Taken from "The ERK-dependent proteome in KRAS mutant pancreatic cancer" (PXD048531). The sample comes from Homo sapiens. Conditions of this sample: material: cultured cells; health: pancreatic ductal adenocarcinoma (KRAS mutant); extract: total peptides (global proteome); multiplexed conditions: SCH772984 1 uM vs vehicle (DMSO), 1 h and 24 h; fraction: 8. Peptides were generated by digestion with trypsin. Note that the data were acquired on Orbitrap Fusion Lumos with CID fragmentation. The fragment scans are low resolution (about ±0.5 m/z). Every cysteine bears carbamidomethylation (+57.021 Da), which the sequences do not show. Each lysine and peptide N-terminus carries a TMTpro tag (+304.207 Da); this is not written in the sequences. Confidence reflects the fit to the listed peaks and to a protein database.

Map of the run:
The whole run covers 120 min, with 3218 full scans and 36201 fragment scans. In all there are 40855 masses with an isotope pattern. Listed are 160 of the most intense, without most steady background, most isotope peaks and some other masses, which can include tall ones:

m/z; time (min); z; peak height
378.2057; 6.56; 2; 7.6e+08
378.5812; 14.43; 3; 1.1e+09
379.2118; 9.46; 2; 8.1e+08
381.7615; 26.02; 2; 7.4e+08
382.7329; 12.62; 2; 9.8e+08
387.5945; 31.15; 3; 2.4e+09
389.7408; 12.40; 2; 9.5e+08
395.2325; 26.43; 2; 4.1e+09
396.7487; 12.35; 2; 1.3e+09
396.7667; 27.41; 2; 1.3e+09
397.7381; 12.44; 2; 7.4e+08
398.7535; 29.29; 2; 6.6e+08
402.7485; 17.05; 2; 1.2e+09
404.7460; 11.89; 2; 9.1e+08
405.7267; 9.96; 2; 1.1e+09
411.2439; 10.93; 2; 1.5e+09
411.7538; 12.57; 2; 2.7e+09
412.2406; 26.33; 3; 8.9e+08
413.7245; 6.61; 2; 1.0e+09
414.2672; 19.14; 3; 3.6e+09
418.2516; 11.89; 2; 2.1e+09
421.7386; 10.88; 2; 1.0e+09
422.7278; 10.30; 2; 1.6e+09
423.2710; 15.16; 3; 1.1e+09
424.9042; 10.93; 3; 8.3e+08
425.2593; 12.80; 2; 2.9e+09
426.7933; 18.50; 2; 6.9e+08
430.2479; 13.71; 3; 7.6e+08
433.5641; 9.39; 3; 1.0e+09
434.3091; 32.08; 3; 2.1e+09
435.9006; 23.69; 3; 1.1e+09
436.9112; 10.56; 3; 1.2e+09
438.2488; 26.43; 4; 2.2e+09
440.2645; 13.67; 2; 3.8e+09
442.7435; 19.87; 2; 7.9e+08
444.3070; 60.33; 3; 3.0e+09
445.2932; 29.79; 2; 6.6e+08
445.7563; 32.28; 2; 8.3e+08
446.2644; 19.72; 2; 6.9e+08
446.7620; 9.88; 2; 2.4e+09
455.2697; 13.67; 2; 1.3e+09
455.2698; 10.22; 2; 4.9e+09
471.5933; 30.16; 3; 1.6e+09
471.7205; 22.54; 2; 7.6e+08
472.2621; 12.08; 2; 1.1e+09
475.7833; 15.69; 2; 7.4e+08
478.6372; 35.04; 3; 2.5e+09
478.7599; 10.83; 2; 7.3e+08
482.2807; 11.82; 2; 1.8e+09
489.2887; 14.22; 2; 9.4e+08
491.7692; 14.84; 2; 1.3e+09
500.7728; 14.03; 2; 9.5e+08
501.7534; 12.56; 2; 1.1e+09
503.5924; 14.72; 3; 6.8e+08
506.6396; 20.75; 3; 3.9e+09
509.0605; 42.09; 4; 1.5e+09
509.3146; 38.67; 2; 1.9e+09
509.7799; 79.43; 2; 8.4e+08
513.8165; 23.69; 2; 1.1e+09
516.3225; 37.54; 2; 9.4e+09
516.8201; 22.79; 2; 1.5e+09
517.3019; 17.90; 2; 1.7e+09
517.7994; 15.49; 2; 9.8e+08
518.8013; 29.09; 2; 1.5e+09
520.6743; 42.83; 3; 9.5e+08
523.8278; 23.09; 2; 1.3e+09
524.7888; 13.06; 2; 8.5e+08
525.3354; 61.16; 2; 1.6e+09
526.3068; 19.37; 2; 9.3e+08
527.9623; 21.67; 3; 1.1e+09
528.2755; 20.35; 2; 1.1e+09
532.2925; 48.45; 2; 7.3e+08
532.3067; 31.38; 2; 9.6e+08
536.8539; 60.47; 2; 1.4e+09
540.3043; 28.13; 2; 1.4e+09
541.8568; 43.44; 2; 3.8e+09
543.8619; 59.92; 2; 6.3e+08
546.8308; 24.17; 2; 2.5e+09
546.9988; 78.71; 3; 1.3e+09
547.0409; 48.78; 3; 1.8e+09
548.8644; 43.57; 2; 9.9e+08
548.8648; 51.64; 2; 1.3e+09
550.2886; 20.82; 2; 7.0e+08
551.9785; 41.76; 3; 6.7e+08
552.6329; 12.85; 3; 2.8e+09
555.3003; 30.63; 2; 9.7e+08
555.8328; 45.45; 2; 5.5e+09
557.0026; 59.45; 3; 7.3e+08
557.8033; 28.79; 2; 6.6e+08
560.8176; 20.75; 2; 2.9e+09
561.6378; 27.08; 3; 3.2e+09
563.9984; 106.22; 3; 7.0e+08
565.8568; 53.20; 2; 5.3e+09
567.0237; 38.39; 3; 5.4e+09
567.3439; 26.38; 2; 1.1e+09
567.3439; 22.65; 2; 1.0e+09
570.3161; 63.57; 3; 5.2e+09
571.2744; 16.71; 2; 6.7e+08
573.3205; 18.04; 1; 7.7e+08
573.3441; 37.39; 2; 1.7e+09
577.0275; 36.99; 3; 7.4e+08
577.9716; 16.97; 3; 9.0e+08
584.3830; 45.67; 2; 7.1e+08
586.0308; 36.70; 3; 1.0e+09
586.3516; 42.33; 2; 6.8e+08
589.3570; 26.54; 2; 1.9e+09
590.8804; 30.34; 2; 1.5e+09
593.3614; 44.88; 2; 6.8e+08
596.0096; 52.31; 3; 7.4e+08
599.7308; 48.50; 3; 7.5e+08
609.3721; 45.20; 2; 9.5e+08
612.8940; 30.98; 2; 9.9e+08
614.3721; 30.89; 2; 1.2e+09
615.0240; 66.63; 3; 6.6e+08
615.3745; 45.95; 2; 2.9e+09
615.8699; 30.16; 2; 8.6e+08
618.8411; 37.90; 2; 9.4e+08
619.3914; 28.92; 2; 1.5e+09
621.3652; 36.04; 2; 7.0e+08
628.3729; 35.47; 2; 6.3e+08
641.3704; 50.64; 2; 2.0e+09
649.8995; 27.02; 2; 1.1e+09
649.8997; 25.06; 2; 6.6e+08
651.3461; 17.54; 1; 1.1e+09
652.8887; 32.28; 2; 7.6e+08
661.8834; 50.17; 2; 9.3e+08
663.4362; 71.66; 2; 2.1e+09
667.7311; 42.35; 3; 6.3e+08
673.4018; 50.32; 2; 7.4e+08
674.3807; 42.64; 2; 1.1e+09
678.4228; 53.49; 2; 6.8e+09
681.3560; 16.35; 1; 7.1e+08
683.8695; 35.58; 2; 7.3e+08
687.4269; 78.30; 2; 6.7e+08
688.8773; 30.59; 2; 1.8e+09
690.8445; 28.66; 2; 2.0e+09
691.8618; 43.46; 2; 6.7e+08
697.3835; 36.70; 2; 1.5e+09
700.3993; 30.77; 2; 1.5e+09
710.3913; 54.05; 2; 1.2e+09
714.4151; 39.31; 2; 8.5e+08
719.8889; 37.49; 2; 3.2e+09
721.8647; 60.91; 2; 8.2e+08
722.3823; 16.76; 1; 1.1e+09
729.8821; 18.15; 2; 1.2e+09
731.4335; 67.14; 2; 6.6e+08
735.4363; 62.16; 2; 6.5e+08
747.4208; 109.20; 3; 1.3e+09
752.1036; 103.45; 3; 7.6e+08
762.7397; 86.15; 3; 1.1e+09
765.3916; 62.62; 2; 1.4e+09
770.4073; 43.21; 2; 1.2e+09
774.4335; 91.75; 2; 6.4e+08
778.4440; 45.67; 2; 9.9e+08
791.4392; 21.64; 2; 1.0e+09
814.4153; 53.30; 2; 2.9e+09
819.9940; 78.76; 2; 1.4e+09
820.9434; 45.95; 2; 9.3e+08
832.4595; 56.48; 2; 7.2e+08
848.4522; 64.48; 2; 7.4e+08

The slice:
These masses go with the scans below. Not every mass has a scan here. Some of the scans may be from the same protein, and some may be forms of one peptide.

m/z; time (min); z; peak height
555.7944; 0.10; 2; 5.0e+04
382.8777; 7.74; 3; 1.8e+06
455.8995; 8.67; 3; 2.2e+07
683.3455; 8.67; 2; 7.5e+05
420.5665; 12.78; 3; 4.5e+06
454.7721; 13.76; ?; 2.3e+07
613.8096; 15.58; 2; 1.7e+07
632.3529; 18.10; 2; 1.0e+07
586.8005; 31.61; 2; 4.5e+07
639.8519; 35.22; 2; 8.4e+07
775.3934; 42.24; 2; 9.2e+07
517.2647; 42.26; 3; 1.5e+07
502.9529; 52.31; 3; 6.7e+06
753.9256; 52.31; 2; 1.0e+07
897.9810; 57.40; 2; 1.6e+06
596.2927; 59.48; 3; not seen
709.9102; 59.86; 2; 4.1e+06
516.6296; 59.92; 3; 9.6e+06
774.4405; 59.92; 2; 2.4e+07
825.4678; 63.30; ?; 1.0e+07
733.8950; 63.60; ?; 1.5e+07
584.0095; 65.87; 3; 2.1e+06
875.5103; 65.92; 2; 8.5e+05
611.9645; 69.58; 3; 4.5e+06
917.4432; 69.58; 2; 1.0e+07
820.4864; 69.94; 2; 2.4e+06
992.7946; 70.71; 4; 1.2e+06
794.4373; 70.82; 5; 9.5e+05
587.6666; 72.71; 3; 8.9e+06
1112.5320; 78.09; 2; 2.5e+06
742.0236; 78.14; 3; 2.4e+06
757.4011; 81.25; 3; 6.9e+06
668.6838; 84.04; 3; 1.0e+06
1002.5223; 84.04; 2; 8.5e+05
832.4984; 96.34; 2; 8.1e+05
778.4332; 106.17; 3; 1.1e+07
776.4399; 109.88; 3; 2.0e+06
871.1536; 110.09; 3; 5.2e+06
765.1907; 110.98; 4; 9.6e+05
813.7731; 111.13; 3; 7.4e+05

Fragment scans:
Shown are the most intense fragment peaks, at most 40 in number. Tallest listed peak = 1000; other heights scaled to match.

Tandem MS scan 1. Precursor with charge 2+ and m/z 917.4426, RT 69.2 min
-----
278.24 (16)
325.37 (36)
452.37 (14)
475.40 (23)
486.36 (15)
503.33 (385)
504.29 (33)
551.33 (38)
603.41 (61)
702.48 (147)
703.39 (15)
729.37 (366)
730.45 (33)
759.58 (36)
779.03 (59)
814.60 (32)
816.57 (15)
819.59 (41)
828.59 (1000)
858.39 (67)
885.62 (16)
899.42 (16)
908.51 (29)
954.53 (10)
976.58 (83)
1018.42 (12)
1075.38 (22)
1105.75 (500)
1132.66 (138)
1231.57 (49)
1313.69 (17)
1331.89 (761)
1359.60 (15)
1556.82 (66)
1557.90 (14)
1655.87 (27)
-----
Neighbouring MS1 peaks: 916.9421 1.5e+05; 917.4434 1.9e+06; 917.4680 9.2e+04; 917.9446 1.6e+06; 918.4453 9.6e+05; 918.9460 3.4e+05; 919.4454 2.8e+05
Hits: {"GLQVGGCEPEPQVC": 0.99}
Annotated peaks: {"y2": 278.24, "y4": 503.33, "y6": 729.37, "y7": 858.39, "y8": 1018.42, "y9": 1075.38, "y10": 1132.66, "y11": 1231.57, "y12": 1359.60, "b2": 475.40, "b3": 603.41, "b4": 702.48, "b5": 759.58, "b6": 816.57, "b7": 976.58, "b8": 1105.75, "b10": 1331.89, "b12": 1556.82, "b13": 1655.87, "b10-H2O": 1313.69, "precursor-H2O²⁺": 908.51, "y4+i": 504.29, "b4+i": 703.39, "y6+i": 730.45, "b12+i": 1557.90}

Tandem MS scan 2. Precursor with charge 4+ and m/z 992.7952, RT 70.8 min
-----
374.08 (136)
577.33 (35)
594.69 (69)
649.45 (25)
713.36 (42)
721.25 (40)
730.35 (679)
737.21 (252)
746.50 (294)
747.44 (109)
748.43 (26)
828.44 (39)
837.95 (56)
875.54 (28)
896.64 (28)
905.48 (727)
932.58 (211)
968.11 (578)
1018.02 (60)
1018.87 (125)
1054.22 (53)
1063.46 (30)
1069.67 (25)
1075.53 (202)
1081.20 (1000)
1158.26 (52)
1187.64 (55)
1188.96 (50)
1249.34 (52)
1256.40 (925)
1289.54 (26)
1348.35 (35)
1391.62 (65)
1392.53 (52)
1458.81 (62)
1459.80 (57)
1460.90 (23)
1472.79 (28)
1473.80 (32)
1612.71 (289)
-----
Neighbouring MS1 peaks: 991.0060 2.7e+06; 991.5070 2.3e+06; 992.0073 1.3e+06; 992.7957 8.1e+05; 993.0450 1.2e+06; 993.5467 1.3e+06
Hits: {"KYGGSVGSQPPPVAPEPGPVPSSPSQEPPTK": 0.90}
Annotated peaks: {"y3": 649.45, "y4": 746.50, "y4²⁺": 374.08, "y5": 875.54, "y8": 1187.64, "y11": 1458.81, "y11²⁺": 730.35, "y15²⁺": 905.48, "y17²⁺": 1018.02, "b9": 1472.79, "b9²⁺": 737.21, "b23²⁺": 1391.62, "y4+i": 747.44, "y11+i": 1459.80, "b9+i": 1473.80}

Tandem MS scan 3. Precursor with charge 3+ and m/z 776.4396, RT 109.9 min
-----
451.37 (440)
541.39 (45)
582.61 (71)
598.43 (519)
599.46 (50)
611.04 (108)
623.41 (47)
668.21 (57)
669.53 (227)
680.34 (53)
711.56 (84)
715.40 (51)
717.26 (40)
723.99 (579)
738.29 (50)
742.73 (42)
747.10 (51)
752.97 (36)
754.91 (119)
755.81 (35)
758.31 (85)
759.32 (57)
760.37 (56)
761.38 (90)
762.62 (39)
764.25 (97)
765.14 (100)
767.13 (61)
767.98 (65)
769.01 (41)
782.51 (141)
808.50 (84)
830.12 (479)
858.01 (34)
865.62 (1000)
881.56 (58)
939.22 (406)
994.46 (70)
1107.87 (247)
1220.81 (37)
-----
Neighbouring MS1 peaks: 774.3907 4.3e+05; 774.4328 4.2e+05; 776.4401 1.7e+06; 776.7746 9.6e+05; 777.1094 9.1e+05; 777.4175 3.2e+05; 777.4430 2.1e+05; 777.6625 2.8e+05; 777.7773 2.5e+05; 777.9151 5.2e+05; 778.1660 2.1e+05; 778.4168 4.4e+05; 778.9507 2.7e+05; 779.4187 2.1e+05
Hits: {"MDGSIWLGPNAVLAFK": 0.99}
Annotated peaks: {"y1": 451.37, "y2": 598.43, "y3": 669.53, "y4": 782.51, "y5": 881.56, "y8²⁺": 582.61, "y9": 1220.81, "y9²⁺": 611.04, "b5": 808.50, "b6": 994.46, "b11²⁺": 723.99, "b13²⁺": 830.12, "b14²⁺": 865.62, "b15²⁺": 939.22, "y2+i": 599.46}

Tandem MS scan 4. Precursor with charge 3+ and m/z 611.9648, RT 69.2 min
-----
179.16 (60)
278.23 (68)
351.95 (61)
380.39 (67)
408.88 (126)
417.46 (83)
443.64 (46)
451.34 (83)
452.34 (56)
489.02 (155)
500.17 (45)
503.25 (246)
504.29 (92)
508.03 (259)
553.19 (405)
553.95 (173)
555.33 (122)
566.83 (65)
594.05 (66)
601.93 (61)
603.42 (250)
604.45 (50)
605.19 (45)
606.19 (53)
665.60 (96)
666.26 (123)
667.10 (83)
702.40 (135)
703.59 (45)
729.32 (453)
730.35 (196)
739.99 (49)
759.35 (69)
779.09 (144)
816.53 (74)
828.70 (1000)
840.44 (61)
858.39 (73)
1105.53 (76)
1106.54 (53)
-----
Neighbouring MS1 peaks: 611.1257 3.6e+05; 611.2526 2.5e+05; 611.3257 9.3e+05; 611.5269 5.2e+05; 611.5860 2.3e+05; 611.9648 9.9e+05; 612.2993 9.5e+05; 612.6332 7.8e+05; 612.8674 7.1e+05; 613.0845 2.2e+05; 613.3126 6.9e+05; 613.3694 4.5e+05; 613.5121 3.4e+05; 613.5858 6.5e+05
The same neutral mass as scan 1, in a different charge state and at about the same time. Recurring here: scan 1's b4, b5, b6, b8, y2, y4, y6 and y7.
Hits: {"GLQVGGCEPEPQVC": 0.99}
Annotated peaks: {"y1": 179.16, "y2": 278.23, "y4": 503.25, "y6": 729.32, "y7": 858.39, "b3": 603.42, "b4": 702.40, "b5": 759.35, "b6": 816.53, "b6²⁺": 408.88, "b7²⁺": 489.02, "b8": 1105.53, "b8²⁺": 553.19, "b9²⁺": 601.93, "b10²⁺": 666.26, "b12²⁺": 779.09, "b13²⁺": 828.70, "y7-H2O": 840.44, "precursor-H2O³⁺": 606.19, "y4+i": 504.29, "b3+i": 604.45, "b4+i": 703.59, "y6+i": 730.35, "b8+i": 1106.54}

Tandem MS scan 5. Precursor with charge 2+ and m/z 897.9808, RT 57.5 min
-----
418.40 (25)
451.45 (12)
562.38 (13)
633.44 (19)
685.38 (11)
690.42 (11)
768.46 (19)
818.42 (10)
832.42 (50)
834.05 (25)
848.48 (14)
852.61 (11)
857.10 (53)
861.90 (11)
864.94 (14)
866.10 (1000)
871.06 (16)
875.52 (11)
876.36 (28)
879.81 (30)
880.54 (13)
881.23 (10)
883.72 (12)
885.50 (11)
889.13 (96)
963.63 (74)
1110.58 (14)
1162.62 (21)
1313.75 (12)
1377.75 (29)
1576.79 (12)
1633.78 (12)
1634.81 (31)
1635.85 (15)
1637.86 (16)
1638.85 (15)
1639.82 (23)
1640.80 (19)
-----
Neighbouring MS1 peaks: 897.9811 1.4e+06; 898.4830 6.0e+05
Hits: {"LGSAGGTDFSM[+15.9949]K": 0.99}
Annotated peaks: {"y3": 685.38, "y4": 832.42, "y8": 1162.62, "y11": 1377.75, "b1": 418.40, "b3": 562.38, "b4": 633.44, "b5": 690.42, "b7": 848.48, "b8": 963.63, "b9": 1110.58, "precursor-H2O²⁺": 889.13}

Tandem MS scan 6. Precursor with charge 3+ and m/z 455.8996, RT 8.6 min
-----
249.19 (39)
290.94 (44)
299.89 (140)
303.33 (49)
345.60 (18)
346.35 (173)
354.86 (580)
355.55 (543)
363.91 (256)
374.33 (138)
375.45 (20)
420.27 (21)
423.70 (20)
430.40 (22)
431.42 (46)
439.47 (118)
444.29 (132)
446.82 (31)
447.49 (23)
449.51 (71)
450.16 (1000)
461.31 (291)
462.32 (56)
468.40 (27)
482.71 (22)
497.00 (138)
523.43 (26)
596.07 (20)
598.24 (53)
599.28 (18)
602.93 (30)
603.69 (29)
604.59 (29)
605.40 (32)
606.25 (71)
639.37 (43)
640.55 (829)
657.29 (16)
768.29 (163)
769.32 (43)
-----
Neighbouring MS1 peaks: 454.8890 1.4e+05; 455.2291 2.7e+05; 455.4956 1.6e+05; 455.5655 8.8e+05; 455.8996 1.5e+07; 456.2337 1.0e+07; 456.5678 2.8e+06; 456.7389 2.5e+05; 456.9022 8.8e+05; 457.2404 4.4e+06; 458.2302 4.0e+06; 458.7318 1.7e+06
Hits: {"YGDQHSAAGR": 0.99}
Annotated peaks: {"y3": 303.33, "y4": 374.33, "y5": 461.31, "y6": 598.24, "y6²⁺": 299.89, "y7²⁺": 363.91, "b1": 468.40, "b3": 640.55, "b4": 768.29, "b6²⁺": 497.00, "y7-H2O²⁺": 354.86, "b5-H2O²⁺ or y5-NH3": 444.29, "y4+i": 375.45, "y5+i": 462.32, "y6+i": 599.28, "b4+i": 769.32}

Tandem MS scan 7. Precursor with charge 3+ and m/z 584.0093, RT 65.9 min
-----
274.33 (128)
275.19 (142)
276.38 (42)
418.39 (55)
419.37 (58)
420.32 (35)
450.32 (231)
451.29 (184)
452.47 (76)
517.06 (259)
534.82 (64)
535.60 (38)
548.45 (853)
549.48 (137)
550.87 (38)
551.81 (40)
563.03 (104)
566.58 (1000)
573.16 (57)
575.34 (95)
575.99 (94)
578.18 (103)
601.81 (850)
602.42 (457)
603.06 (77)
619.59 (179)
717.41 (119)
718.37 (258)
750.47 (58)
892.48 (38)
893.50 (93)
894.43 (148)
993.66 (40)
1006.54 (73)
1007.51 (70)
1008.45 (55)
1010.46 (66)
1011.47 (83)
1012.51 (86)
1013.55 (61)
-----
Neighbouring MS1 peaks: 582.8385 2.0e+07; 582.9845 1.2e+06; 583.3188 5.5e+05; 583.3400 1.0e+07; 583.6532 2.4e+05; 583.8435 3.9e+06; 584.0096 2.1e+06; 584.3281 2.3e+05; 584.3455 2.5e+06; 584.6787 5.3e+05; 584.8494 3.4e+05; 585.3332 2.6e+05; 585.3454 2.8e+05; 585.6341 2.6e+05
Hits: {"WAAAQAEVAPK": 0.90}
Annotated peaks: {"y2": 548.45, "y3": 619.59, "y4": 718.37, "b7²⁺": 517.06, "b8²⁺": 566.58, "b9²⁺": 601.81, "precursor-H2O³⁺": 578.18, "y2+i": 549.48}

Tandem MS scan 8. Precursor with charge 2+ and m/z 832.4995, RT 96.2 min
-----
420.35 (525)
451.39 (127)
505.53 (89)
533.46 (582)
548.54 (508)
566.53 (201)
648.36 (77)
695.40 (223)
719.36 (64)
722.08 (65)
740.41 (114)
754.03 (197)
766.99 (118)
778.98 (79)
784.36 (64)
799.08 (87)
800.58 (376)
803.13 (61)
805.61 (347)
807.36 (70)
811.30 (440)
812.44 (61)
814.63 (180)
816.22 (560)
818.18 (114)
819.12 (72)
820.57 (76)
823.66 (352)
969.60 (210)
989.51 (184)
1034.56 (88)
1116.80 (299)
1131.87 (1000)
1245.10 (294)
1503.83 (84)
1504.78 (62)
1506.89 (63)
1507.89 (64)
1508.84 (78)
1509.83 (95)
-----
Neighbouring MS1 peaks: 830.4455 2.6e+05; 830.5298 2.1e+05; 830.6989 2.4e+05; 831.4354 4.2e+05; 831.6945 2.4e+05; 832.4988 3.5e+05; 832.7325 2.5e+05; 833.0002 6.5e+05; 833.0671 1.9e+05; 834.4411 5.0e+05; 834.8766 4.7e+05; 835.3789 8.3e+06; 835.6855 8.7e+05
Hits: {"DIPPLEFPK": 0.99}
Annotated peaks: {"y1": 451.39, "y2": 548.54, "y3": 695.40, "y6": 1034.56, "y7": 1131.87, "y7²⁺": 566.53, "y8": 1245.10, "b1": 420.35, "b2": 533.46, "b6": 969.60, "b7": 1116.80, "a2": 505.53, "precursor-H2O²⁺": 823.66}

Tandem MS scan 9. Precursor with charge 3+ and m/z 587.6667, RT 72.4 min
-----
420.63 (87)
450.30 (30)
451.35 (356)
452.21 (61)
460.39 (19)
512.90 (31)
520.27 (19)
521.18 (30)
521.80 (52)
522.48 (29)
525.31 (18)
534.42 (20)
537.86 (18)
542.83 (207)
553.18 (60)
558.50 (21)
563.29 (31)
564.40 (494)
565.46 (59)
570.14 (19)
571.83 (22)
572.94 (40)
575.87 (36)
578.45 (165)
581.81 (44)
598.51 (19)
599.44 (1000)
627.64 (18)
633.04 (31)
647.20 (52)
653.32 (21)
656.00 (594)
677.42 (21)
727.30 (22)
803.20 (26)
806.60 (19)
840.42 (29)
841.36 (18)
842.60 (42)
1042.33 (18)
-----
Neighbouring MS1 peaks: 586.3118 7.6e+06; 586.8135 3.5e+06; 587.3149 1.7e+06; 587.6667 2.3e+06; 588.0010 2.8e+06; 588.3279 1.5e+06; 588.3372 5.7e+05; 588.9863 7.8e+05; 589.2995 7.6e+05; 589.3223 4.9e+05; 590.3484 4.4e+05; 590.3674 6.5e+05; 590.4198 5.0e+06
Hits: {"YCVDQNLLK": 0.99}
Annotated peaks: {"y1": 451.35, "y2": 564.40, "y3": 677.42, "b3": 727.30, "b4": 842.60, "b6²⁺": 542.83, "b7²⁺": 599.44, "b8²⁺": 656.00, "precursor-H2O³⁺": 581.81, "y1+i": 452.21, "y2+i": 565.46}

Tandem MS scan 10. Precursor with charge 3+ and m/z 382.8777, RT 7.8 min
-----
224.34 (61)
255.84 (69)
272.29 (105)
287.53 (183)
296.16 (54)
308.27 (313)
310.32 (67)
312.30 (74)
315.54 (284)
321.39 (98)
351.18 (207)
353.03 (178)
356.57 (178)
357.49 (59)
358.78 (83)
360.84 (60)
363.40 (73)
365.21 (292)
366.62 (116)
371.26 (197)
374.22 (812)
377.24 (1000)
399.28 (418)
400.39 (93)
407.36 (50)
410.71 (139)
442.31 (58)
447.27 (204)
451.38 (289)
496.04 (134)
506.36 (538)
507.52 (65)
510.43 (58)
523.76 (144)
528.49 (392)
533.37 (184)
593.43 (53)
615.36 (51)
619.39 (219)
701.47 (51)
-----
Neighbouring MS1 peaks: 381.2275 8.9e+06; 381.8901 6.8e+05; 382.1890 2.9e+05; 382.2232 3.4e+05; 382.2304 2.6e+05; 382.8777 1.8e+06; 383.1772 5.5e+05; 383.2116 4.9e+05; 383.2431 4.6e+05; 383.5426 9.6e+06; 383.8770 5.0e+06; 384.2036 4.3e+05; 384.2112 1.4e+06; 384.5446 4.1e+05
Hits: {"SNLESHR": 0.95}
Annotated peaks: {"y3": 399.28, "y4": 528.49, "y5²⁺": 321.39, "b2": 506.36, "b3": 619.39, "precursor-H2O³⁺": 377.24, "y3+i": 400.39, "b2+i": 507.52}

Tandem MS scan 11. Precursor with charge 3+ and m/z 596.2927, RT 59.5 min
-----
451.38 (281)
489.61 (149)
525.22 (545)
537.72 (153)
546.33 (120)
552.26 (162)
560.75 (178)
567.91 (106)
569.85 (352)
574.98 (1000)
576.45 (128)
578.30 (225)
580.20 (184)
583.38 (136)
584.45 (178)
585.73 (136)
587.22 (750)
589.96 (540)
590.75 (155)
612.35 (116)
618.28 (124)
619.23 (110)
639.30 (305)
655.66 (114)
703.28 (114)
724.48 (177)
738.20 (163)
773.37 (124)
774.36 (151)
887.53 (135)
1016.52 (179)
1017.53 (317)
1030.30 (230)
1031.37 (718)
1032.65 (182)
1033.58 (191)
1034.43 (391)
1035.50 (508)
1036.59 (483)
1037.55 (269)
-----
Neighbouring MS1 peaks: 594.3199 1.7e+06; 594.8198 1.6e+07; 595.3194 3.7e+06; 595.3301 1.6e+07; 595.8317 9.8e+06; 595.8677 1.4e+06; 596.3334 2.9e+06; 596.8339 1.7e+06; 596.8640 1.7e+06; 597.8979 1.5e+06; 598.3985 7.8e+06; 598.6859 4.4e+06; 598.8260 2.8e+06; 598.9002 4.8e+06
Hits: {"ICGVEDAVSEM[+15.9949]TR": 0.90}
Annotated peaks: {"y4": 552.26, "y5": 639.30, "y6": 738.20, "b2": 578.30, "b6²⁺": 489.61, "b7²⁺": 525.22, "b8²⁺": 574.98, "b9²⁺": 618.28}

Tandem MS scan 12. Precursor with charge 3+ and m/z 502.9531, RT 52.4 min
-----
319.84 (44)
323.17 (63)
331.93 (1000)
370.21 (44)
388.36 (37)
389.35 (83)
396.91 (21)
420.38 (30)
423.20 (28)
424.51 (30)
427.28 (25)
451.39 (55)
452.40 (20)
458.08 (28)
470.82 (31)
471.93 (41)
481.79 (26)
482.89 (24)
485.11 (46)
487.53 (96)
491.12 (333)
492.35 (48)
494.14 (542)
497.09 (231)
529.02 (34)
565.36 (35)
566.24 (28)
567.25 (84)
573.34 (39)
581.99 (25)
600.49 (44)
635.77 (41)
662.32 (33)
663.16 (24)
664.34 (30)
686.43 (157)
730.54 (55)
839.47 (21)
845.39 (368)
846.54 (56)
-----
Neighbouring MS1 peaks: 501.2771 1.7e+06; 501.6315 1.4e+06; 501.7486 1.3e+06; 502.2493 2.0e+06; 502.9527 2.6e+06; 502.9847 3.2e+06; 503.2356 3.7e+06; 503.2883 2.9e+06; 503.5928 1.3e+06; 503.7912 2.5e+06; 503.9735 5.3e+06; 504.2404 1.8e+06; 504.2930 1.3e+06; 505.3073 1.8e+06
Hits: {"VYYDPNK": 0.99}
Annotated peaks: {"y1": 451.39, "y2": 565.36, "y3": 662.32, "y3²⁺": 331.93, "y4²⁺": 389.35, "y5²⁺": 470.82, "b2": 567.25, "b4": 845.39, "precursor-H2O³⁺": 497.09, "y1+i": 452.40, "b4+i": 846.54}

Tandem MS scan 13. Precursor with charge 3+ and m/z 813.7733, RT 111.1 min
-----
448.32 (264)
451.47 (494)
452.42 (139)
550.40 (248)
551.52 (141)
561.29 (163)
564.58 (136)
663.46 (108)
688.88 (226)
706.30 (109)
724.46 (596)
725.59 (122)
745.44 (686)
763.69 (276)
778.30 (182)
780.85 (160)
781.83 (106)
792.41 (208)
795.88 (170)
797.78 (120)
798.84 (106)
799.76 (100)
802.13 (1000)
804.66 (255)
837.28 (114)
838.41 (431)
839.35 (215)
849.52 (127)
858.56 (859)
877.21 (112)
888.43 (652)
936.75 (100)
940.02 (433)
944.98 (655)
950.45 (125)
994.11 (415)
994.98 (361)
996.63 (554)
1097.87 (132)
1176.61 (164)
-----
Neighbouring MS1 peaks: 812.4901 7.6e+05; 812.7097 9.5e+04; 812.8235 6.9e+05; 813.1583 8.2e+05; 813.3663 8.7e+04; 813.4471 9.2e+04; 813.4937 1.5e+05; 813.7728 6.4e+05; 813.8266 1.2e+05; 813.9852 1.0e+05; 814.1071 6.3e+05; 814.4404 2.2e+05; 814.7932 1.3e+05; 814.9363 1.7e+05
Hits: {"DQANDGLSSALLILYLDSAR": 0.90}
Annotated peaks: {"y4": 448.32, "y5": 561.29, "y6": 724.46, "y7": 837.28, "y8": 950.45, "y10": 1176.61, "b11²⁺": 688.88, "b12²⁺": 745.44, "b13²⁺": 802.13, "b14²⁺": 858.56, "b15²⁺": 940.02, "b16²⁺": 996.63, "b18²⁺": 1097.87, "y6-H2O": 706.30, "b6-NH3": 888.43, "b14-H2O²⁺": 849.52, "y6+i": 725.59}

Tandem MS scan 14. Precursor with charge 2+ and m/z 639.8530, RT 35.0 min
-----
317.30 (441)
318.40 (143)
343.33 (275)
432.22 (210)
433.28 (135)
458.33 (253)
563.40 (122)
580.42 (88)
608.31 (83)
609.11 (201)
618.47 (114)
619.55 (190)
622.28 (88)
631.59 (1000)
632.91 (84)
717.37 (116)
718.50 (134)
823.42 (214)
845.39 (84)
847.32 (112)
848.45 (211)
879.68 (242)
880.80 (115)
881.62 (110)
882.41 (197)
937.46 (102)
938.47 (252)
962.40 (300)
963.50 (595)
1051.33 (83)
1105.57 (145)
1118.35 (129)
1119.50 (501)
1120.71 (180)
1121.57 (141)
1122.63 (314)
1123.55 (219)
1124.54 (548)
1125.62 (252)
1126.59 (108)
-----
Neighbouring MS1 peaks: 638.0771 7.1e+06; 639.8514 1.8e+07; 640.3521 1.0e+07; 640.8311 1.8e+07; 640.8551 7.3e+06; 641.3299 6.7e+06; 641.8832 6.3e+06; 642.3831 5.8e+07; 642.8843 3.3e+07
Hits: {"NLSVEDAAR": 0.35}
Annotated peaks: {"y3": 317.30, "y4": 432.22, "b3": 619.55, "b4": 718.50, "b6": 962.40}

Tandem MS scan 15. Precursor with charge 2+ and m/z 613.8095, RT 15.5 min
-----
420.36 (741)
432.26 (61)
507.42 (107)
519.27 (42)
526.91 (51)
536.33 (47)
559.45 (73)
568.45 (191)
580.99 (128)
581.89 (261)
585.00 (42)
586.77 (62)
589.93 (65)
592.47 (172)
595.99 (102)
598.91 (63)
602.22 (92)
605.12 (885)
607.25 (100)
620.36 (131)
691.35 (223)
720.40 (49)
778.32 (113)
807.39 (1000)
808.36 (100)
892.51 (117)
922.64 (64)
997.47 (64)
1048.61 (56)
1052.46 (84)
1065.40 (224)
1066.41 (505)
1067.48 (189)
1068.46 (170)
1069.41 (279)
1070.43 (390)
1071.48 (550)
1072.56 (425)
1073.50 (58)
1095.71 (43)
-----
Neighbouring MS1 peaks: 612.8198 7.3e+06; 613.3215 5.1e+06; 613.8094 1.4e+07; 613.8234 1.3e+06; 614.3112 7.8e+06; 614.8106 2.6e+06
Hits: {"DSIASNCR": 0.99}
Annotated peaks: {"y4": 536.33, "y5": 607.25, "y6": 720.40, "y7": 807.39, "b1": 420.36, "b2": 507.42, "b3": 620.36, "b4": 691.35, "b5": 778.32, "b6": 892.51, "b7": 1052.46, "y3-NH3": 432.26, "y4-NH3": 519.27, "b3-H2O": 602.22, "a3": 592.47, "precursor-H2O²⁺": 605.12, "y7+i": 808.36}

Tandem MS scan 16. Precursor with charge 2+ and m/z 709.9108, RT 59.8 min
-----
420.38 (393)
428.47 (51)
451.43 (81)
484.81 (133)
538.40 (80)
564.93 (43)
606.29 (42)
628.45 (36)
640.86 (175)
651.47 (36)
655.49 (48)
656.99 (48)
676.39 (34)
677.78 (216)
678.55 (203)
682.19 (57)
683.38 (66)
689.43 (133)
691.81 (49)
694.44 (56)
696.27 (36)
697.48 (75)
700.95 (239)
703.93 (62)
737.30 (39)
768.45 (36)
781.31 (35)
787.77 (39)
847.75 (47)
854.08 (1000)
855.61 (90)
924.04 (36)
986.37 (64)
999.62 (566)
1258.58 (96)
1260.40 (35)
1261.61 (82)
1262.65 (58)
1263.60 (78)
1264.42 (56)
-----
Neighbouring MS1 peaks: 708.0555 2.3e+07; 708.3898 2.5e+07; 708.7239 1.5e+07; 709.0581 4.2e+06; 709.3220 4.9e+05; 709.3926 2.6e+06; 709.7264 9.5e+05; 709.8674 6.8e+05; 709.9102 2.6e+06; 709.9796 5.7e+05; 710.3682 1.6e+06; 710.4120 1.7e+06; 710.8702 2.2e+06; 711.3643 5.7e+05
Hits: {"N[+0.9840]SGGFLSK": 0.98}
Annotated peaks: {"y1": 451.43, "y2": 538.40, "y3": 651.47, "y5": 855.61, "y5²⁺": 428.47, "y7": 999.62, "b1": 420.38, "b5": 768.45, "precursor-H2O²⁺": 700.95}

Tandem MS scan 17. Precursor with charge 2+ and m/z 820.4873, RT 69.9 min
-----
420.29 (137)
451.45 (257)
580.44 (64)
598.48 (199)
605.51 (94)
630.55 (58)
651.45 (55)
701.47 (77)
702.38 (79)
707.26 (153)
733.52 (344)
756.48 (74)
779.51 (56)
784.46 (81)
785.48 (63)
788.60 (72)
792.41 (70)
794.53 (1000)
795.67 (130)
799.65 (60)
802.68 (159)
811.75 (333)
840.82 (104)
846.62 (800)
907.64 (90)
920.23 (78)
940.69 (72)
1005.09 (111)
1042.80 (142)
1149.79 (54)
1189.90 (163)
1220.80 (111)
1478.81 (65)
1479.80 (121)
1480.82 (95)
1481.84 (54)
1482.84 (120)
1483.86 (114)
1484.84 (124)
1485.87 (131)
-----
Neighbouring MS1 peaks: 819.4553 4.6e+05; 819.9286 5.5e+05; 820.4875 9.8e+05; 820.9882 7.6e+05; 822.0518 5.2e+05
Hits: {"DGQQIPVFK": 0.99}
Annotated peaks: {"y1": 451.45, "y2": 598.48, "y4": 794.53, "y5": 907.64, "y8": 1220.80, "b1": 420.29, "b3": 605.51, "b4": 733.52, "b5": 846.62, "b7": 1042.80, "b8": 1189.90, "y2-H2O": 580.44, "precursor-H2O²⁺": 811.75, "y4+i": 795.67}

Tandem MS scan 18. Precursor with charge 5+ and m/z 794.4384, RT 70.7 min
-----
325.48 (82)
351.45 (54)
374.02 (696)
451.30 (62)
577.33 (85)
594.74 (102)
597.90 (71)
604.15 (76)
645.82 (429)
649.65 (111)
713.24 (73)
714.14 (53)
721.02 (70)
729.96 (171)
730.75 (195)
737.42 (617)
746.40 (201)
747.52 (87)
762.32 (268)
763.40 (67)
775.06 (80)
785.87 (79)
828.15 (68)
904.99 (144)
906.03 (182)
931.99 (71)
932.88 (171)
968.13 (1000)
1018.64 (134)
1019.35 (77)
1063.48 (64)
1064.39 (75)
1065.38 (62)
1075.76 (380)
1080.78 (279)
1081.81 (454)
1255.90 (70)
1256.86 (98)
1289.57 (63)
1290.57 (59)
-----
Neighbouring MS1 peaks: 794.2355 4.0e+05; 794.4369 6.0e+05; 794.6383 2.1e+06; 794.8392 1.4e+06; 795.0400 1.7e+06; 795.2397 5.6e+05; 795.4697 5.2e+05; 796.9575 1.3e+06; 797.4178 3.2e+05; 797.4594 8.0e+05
The same neutral mass as scan 2, in a different charge state and at about the same time. Recurring here: that scan's y3, y4, y4²⁺, y11²⁺ and y15²⁺.
Hits: {"KYGGSVGSQPPPVAPEPGPVPSSPSQEPPTK": 0.90}
Annotated peaks: {"y1": 451.30, "y3": 649.65, "y3²⁺": 325.48, "y4": 746.40, "y4²⁺": 374.02, "y8²⁺": 594.74, "y11²⁺": 729.96, "y13²⁺": 828.15, "y15²⁺": 904.99, "b1": 737.42, "b13²⁺": 931.99, "b16²⁺": 1080.78, "b20²⁺": 1255.90, "y4+i": 747.52}

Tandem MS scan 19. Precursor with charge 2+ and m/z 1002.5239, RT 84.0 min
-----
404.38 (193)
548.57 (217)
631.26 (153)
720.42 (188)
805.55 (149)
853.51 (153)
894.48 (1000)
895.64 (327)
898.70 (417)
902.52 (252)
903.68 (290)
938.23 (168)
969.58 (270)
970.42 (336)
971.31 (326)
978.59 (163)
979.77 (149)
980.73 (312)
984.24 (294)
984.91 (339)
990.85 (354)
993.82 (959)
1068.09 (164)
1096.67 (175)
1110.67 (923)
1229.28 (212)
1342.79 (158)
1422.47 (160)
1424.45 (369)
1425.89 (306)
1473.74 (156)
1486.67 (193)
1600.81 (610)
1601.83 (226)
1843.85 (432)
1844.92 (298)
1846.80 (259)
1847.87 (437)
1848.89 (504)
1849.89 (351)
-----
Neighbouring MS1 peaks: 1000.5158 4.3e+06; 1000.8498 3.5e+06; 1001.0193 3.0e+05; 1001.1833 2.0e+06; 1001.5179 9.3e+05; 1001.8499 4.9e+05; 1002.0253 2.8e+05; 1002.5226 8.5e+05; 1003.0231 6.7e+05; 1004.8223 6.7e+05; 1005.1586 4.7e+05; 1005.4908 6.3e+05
Hits: {"VNTTTSSDSYIGLWR": 0.90}
Annotated peaks: {"y7": 894.48, "y9": 1096.67, "y13": 1486.67, "y14": 1600.81, "b1": 404.38, "b4": 720.42, "b8": 1110.67, "b11": 1473.74, "b7-NH3": 978.59, "b10-H2O": 1342.79, "precursor-H2O²⁺": 993.82, "y7+i": 895.64, "y14+i": 1601.83}

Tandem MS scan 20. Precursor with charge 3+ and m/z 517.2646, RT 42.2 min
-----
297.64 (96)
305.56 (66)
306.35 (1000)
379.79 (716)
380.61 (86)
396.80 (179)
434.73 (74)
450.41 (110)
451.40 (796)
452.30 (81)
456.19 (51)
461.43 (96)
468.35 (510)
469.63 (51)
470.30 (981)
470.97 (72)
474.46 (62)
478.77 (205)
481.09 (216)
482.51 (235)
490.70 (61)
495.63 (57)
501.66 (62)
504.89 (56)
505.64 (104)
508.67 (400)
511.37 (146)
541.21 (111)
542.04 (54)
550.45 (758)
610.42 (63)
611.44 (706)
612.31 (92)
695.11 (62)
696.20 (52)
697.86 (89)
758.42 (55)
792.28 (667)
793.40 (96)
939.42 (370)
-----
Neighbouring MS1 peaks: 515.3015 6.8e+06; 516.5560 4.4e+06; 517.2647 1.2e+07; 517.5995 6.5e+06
Hits: {"ENDEFCK": 0.99}
Annotated peaks: {"y1": 451.40, "y2": 611.44, "y2²⁺": 306.35, "y3": 758.42, "y3²⁺": 379.79, "y5²⁺": 501.66, "b4": 792.28, "b4²⁺": 396.80, "b5": 939.42, "b5²⁺": 470.30, "b6²⁺": 550.45, "b5-H2O²⁺": 461.43, "b6-H2O²⁺": 541.21, "precursor-H2O³⁺": 511.37, "y1+i": 452.30, "y2+i": 612.31, "b4+i": 793.40}

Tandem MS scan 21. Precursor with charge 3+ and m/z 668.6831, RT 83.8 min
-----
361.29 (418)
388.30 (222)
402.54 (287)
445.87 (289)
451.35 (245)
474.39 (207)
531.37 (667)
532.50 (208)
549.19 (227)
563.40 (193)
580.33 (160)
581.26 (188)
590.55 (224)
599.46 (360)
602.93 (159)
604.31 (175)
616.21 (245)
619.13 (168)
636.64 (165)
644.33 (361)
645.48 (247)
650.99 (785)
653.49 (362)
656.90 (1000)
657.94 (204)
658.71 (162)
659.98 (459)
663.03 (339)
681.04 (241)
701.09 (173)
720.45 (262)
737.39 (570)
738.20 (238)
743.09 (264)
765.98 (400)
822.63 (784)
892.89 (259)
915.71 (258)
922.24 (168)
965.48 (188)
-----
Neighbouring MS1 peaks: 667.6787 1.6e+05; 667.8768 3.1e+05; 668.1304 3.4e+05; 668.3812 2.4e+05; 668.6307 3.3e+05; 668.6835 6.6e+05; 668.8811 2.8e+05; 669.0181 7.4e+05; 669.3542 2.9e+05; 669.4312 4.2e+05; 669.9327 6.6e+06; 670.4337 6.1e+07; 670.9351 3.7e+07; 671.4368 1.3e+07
Hits: {"VNTTTSSDSYIGLWR": 0.99}
Annotated peaks: {"y2": 361.29, "y3": 474.39, "y4": 531.37, "y5": 644.33, "y9²⁺": 549.19, "b4": 720.45, "b9²⁺": 599.46, "b10²⁺": 681.04, "b11²⁺": 737.39, "b12²⁺": 765.98, "b13²⁺": 822.63, "b14²⁺": 915.71, "b9-H2O²⁺": 590.55, "precursor-H2O³⁺": 663.03, "y4+i": 532.50}

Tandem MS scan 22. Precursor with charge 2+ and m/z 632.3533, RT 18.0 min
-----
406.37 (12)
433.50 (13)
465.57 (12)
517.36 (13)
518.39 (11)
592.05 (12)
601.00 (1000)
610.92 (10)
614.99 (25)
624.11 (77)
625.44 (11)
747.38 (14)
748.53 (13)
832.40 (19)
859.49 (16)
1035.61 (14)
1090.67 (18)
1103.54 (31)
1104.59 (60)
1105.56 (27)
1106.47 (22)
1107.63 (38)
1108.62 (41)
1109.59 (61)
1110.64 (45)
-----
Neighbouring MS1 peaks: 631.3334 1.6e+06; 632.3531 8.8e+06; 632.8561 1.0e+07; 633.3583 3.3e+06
Hits: no reliable match

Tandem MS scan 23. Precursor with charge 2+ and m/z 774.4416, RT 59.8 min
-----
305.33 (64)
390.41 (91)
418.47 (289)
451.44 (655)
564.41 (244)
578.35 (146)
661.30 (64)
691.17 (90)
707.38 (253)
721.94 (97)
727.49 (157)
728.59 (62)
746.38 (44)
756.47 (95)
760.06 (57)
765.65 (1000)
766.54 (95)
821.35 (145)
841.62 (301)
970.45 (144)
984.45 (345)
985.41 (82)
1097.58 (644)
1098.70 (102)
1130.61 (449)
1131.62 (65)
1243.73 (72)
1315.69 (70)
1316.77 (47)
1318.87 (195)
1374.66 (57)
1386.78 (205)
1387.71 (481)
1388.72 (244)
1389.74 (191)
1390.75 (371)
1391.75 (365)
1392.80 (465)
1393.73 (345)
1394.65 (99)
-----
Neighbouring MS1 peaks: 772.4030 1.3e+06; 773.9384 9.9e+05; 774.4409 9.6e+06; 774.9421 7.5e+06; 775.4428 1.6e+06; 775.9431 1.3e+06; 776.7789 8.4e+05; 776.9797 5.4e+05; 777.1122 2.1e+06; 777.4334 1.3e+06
Hits: {"LCENYIK": 0.99}
Annotated peaks: {"y1": 451.44, "y2": 564.41, "y3": 727.49, "y4": 841.62, "y5": 970.45, "y6": 1130.61, "b1": 418.47, "b2": 578.35, "b3": 707.38, "b4": 821.35, "b5": 984.45, "b6": 1097.58, "a1": 390.41, "precursor-H2O²⁺": 765.65, "y3+i": 728.59, "b5+i": 985.41, "b6+i": 1098.70, "y6+i": 1131.62}

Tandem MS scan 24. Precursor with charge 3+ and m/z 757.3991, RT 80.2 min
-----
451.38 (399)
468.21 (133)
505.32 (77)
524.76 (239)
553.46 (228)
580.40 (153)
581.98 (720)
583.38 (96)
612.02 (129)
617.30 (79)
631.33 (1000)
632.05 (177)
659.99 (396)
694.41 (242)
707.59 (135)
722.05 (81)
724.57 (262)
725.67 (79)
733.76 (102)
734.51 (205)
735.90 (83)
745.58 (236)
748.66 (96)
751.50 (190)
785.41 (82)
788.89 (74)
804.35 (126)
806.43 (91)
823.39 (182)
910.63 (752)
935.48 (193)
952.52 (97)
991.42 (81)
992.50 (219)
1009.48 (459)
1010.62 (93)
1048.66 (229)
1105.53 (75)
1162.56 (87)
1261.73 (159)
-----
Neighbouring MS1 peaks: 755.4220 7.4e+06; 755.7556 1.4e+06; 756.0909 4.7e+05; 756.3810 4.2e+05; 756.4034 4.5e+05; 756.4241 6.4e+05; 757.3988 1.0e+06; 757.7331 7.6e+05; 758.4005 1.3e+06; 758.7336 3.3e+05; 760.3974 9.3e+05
Hits: {"EGEIAMLGGVGEENEK": 0.99}
Annotated peaks: {"y1": 451.38, "y2": 580.40, "y3": 694.41, "y4": 823.39, "y5": 952.52, "y6": 1009.48, "y6²⁺": 505.32, "y8²⁺": 583.38, "y9²⁺": 612.02, "y11²⁺": 733.76, "b5": 804.35, "b6": 935.48, "b7": 1048.66, "b8": 1105.53, "b8²⁺": 553.46, "b9": 1162.56, "b9²⁺": 581.98, "b10": 1261.73, "b10²⁺": 631.33, "b11²⁺": 659.99, "b12²⁺": 724.57, "b13²⁺": 788.89, "b15²⁺": 910.63, "y4-NH3": 806.43, "y6-H2O": 991.42, "y6-NH3": 992.50, "precursor-H2O³⁺": 751.50, "y6+i": 1010.62}

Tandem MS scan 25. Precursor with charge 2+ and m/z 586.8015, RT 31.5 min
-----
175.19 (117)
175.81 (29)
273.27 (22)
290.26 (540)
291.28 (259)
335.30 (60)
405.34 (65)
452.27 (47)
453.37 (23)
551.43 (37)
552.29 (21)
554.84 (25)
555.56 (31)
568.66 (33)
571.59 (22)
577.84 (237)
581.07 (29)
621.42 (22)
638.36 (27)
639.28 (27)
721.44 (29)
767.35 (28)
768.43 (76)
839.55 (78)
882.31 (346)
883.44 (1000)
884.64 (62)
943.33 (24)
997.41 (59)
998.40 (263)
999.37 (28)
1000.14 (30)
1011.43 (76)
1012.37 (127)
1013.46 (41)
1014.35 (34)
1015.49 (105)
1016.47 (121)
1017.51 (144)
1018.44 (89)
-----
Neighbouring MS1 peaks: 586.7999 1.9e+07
Hits: {"FVSEDDR picked at isotope +1": 0.85, "GSRDYDR": 0.10}
More than one sequence is compatible with the scan.
Annotated peaks for the first candidate: {"y1": 175.19, "y2": 290.26, "y3": 405.34, "b1": 452.27, "b2": 551.43, "b3": 638.36, "b4": 767.35, "b5": 882.31, "b6": 997.41, "y2-NH3": 273.27}

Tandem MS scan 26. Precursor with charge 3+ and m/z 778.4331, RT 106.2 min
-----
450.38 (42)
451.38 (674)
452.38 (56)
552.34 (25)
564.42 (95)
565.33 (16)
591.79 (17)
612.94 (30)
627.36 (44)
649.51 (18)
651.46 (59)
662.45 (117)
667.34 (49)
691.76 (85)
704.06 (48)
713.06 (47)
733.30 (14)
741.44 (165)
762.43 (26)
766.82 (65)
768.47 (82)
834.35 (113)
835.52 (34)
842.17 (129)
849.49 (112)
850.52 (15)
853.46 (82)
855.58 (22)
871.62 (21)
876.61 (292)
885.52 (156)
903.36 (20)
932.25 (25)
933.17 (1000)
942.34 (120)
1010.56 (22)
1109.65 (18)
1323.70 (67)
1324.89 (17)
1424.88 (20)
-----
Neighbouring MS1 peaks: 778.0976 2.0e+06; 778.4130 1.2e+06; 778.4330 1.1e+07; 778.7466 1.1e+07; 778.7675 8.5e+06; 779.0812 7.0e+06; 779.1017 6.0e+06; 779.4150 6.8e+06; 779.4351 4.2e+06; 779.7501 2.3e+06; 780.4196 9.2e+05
Hits: {"FLGNLPYDVTEESIK": 0.99}
Annotated peaks: {"y1": 451.38, "y2": 564.42, "y3": 651.46, "y6": 1010.56, "b5": 849.49, "b9": 1323.70, "b9²⁺": 662.45, "b10": 1424.88, "b10²⁺": 713.06, "b12²⁺": 842.17, "b14²⁺": 942.34, "y4-H2O": 762.43, "b10-H2O²⁺": 704.06, "b11-H2O²⁺": 768.47, "b14-H2O²⁺": 933.17, "b13-H2O²⁺ or y13-NH3²⁺": 876.61, "b5+i": 850.52, "b9+i": 1324.89}

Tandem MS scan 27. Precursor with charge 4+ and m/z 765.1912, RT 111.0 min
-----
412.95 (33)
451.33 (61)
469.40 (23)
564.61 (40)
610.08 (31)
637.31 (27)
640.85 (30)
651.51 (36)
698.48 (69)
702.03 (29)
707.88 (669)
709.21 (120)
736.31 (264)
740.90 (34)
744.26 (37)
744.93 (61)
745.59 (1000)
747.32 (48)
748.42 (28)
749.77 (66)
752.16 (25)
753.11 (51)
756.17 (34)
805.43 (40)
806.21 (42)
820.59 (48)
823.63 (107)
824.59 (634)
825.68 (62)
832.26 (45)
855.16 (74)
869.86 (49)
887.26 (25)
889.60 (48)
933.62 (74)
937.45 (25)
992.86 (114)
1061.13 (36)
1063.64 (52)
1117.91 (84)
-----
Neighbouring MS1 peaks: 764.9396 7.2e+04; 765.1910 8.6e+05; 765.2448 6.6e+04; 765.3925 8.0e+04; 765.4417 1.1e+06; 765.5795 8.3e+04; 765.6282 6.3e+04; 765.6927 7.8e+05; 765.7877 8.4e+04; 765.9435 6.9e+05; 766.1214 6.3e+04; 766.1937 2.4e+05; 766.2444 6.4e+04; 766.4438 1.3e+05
Hits: {"SFAPILPHLAEEVFQHIPYIK": 0.99}
Annotated peaks: {"y1": 451.33, "y2": 564.61, "y4": 824.59, "y4²⁺": 412.95, "y5²⁺": 469.40, "y15³⁺": 709.21, "b5": 820.59, "b6": 933.62, "b12²⁺": 805.43, "b13²⁺": 855.16, "b15²⁺": 992.86, "b16²⁺": 1061.13, "b16³⁺": 707.88, "b17²⁺": 1117.91, "b17³⁺": 745.59, "y4+i": 825.68}

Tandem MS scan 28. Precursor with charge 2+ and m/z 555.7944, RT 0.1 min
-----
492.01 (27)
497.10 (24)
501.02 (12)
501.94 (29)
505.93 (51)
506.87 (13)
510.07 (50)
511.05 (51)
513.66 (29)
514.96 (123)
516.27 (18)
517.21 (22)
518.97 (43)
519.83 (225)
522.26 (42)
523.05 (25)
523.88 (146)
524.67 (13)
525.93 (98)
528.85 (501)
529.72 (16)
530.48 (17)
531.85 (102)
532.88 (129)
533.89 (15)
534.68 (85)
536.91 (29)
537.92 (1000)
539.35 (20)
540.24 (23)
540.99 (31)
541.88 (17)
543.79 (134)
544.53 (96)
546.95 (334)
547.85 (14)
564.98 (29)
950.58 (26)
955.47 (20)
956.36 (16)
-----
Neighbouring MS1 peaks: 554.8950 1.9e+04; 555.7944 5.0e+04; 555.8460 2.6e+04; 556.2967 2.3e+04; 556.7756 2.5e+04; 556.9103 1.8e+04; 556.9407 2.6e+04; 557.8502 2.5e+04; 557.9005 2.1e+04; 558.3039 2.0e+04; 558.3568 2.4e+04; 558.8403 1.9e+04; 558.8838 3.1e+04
Hits: {"GQTGNSSR": 0.30}
Annotated peaks: {"precursor-H2O²⁺": 546.95}

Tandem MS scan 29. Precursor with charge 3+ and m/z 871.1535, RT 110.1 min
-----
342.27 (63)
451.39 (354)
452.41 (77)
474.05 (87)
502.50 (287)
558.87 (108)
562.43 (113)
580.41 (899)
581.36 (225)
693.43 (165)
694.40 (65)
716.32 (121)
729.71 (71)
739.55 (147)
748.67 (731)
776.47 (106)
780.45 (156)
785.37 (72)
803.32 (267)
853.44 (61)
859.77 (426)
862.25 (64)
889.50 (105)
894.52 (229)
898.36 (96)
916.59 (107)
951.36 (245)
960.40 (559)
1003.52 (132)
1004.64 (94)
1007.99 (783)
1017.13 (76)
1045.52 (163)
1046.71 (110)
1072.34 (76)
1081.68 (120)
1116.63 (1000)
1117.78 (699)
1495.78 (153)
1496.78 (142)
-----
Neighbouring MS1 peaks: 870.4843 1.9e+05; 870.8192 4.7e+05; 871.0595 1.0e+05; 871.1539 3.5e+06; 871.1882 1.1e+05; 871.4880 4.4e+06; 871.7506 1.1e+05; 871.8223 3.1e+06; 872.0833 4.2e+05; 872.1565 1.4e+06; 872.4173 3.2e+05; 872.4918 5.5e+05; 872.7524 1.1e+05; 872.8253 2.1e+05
Hits: {"TLQELGGLPEDFLNSLEK": 0.99}
Annotated peaks: {"y1": 451.39, "y2": 580.41, "y3": 693.43, "y4": 780.45, "y5": 894.52, "y10": 1495.78, "y10²⁺": 748.67, "y13²⁺": 862.25, "b4": 776.47, "b5": 889.50, "b6²⁺": 474.05, "b7": 1003.52, "b7²⁺": 502.50, "b8": 1116.63, "b8²⁺": 558.87, "b11²⁺": 729.71, "b12²⁺": 803.32, "b13²⁺": 859.77, "b14²⁺": 916.59, "b15²⁺": 960.40, "y2-H2O": 562.43, "y10-H2O²⁺": 739.55, "b16-H2O²⁺": 1007.99, "b17-H2O²⁺": 1072.34, "y1+i": 452.41, "y2+i": 581.36, "y3+i": 694.40, "b7+i": 1004.64, "b8+i": 1117.78, "y10+i": 1496.78}

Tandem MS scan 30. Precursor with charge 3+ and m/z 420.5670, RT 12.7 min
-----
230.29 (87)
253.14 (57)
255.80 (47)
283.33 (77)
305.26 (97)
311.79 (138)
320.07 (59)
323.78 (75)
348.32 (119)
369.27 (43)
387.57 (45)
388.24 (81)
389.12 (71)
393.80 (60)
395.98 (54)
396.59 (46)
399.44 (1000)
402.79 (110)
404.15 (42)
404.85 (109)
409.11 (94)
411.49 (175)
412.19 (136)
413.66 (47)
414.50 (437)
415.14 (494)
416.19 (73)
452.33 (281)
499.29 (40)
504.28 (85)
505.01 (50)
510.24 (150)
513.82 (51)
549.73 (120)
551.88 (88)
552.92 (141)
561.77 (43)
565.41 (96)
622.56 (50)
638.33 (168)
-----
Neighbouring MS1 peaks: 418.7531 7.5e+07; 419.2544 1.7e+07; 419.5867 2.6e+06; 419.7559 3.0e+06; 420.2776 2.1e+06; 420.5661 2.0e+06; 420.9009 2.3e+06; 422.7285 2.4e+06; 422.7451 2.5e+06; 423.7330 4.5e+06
Hits: {"M[+15.9949]LGQTRPH": 0.99}
Annotated peaks: {"y2": 253.14, "y3": 409.11, "y4": 510.24, "y4²⁺": 255.80, "y5": 638.33, "y6²⁺": 348.32, "y7²⁺": 404.85, "b1": 452.33, "b2": 565.41, "b6²⁺": 504.28, "b7²⁺": 552.92, "precursor-H2O³⁺": 414.50}

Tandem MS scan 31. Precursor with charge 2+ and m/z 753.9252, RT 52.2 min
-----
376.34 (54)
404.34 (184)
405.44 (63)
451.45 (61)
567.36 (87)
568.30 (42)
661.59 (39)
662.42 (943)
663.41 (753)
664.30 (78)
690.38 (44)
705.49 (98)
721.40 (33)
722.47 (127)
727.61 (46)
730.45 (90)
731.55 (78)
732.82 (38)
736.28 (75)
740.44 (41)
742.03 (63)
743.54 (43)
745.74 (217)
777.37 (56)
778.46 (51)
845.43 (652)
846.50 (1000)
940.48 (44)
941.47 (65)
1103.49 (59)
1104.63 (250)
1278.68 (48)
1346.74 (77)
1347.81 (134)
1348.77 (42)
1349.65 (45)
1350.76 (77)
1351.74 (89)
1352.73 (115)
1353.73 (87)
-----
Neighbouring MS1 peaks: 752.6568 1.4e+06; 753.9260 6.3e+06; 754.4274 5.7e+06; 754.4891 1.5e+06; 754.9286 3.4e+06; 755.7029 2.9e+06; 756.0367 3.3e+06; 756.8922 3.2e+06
The same neutral mass as scan 12, at another charge and at about the same time. Shared peaks include that scan's b2, b4, y1 and y3.
Hits: {"VYYDPNK": 0.99}
Annotated peaks: {"y1": 451.45, "y3": 662.42, "y4": 777.37, "y5": 940.48, "y6": 1103.49, "b1": 404.34, "b2": 567.36, "b3": 730.45, "b4": 845.43, "a1": 376.34, "precursor-NH3²⁺": 745.74, "b1+i": 405.44, "b2+i": 568.30}

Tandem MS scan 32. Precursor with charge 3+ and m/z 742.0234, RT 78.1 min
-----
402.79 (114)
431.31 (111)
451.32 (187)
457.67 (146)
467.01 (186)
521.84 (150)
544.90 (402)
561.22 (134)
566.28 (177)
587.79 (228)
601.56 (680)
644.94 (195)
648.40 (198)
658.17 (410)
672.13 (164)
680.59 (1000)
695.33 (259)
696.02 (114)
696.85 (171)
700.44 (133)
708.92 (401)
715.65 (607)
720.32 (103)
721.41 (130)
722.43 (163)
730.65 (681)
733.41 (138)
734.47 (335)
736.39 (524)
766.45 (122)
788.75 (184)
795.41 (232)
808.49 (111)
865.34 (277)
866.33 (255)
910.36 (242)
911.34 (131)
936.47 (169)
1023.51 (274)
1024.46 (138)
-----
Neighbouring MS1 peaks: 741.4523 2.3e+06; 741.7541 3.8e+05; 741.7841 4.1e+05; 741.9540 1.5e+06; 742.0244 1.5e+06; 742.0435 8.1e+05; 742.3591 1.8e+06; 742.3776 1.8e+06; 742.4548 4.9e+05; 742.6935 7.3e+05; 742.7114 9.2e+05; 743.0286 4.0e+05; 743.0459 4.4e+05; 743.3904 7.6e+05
Hits: {"WENPTQNNAGLEDFER": 0.99}
Annotated peaks: {"y3": 451.32, "y4": 566.28, "y5": 695.33, "y6": 808.49, "y7": 865.34, "y8": 936.47, "b3": 734.47, "b8²⁺": 644.94, "b9²⁺": 680.59, "b10²⁺": 708.92, "precursor-H2O³⁺": 736.39}

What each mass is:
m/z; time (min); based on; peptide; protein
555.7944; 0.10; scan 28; GQTGNSSR (only a guess); EIF4B, if the peptide is right
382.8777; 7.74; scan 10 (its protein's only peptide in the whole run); SNLESHR; ZNF525 (rests on one peptide)
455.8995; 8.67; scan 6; YGDQHSAAGR; FRYL
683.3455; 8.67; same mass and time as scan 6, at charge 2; YGDQHSAAGR; FRYL
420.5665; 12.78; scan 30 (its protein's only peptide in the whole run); M[+15.9949]LGQTRPH; PTK2 (rests on one peptide)
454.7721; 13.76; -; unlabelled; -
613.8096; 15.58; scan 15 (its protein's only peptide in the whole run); DSIASNCR; C2orf69 (rests on one peptide)
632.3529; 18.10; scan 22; unlabelled; -
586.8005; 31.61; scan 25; FVSEDDR picked at isotope +1; HSPA4
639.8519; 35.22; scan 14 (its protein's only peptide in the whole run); NLSVEDAAR (only a guess); CAT, if the peptide is right (rests on one peptide)
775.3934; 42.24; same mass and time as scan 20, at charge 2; ENDEFCK; SORD
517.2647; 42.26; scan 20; ENDEFCK; SORD
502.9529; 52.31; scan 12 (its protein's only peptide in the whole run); VYYDPNK; WDR70 (rests on one peptide)
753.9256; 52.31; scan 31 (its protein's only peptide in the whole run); VYYDPNK; WDR70 (rests on one peptide)
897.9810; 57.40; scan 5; LGSAGGTDFSM[+15.9949]K; UNC45A
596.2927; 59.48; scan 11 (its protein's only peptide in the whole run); ICGVEDAVSEM[+15.9949]TR; PSPH (rests on one peptide)
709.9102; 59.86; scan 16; N[+0.9840]SGGFLSK; ESYT2
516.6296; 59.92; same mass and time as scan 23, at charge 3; LCENYIK; UNC45A
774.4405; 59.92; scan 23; LCENYIK; UNC45A
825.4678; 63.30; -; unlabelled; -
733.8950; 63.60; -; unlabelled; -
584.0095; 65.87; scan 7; WAAAQAEVAPK; BPTF
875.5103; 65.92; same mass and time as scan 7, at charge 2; WAAAQAEVAPK; BPTF
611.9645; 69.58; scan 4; GLQVGGCEPEPQVC; THOP1
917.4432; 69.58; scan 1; GLQVGGCEPEPQVC; THOP1
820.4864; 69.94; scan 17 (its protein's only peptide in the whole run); DGQQIPVFK; COA1 (rests on one peptide)
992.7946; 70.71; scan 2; KYGGSVGSQPPPVAPEPGPVPSSPSQEPPTK; UBXN1
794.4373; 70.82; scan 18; KYGGSVGSQPPPVAPEPGPVPSSPSQEPPTK; UBXN1
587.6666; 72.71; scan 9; YCVDQNLLK; THOP1
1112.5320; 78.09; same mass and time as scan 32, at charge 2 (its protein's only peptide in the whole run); WENPTQNNAGLEDFER; PRKACB (rests on one peptide)
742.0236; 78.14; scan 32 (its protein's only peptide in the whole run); WENPTQNNAGLEDFER; PRKACB (rests on one peptide)
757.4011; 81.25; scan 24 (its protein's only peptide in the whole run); EGEIAMLGGVGEENEK; CRLF3 (rests on one peptide)
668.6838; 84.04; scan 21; VNTTTSSDSYIGLWR; FRYL
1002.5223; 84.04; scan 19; VNTTTSSDSYIGLWR; FRYL
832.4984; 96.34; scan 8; DIPPLEFPK; BPTF
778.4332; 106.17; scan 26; FLGNLPYDVTEESIK; EIF4B
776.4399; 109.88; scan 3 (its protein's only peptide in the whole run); MDGSIWLGPNAVLAFK; L2HGDH (rests on one peptide)
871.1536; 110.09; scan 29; TLQELGGLPEDFLNSLEK; THOP1
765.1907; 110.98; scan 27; SFAPILPHLAEEVFQHIPYIK; IARS2
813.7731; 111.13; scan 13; DQANDGLSSALLILYLDSAR; ESYT2

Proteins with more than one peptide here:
- Scans 1, 4, 9 and 29: 3 peptides of Thimet oligopeptidase (THOP1, P52888). These scans cover residues 192-209, 349-357 and 676-689 of its 689 residues.
- Scans 5 and 23: 2 peptides of Protein unc-45 homolog A (UNC45A, Q9H3U1). These scans cover residues 394-400 and 505-516 of its 944 residues.
- Scans 6, 19 and 21: 2 peptides of Protein furry homolog-like (FRYL, O94915). These scans cover residues 851-865 and 2309-2318 of its 3013 residues.
- Scans 7 and 8: 2 peptides of Nucleosome-remodeling factor subunit BPTF (BPTF, Q12830). These scans cover residues 51-61 and 223-231 of its 3046 residues.
- Scans 13 and 16: 2 peptides of Extended synaptotagmin-2 (ESYT2, A0FGR8). These scans cover residues 527-546 and 876-883 of its 921 residues.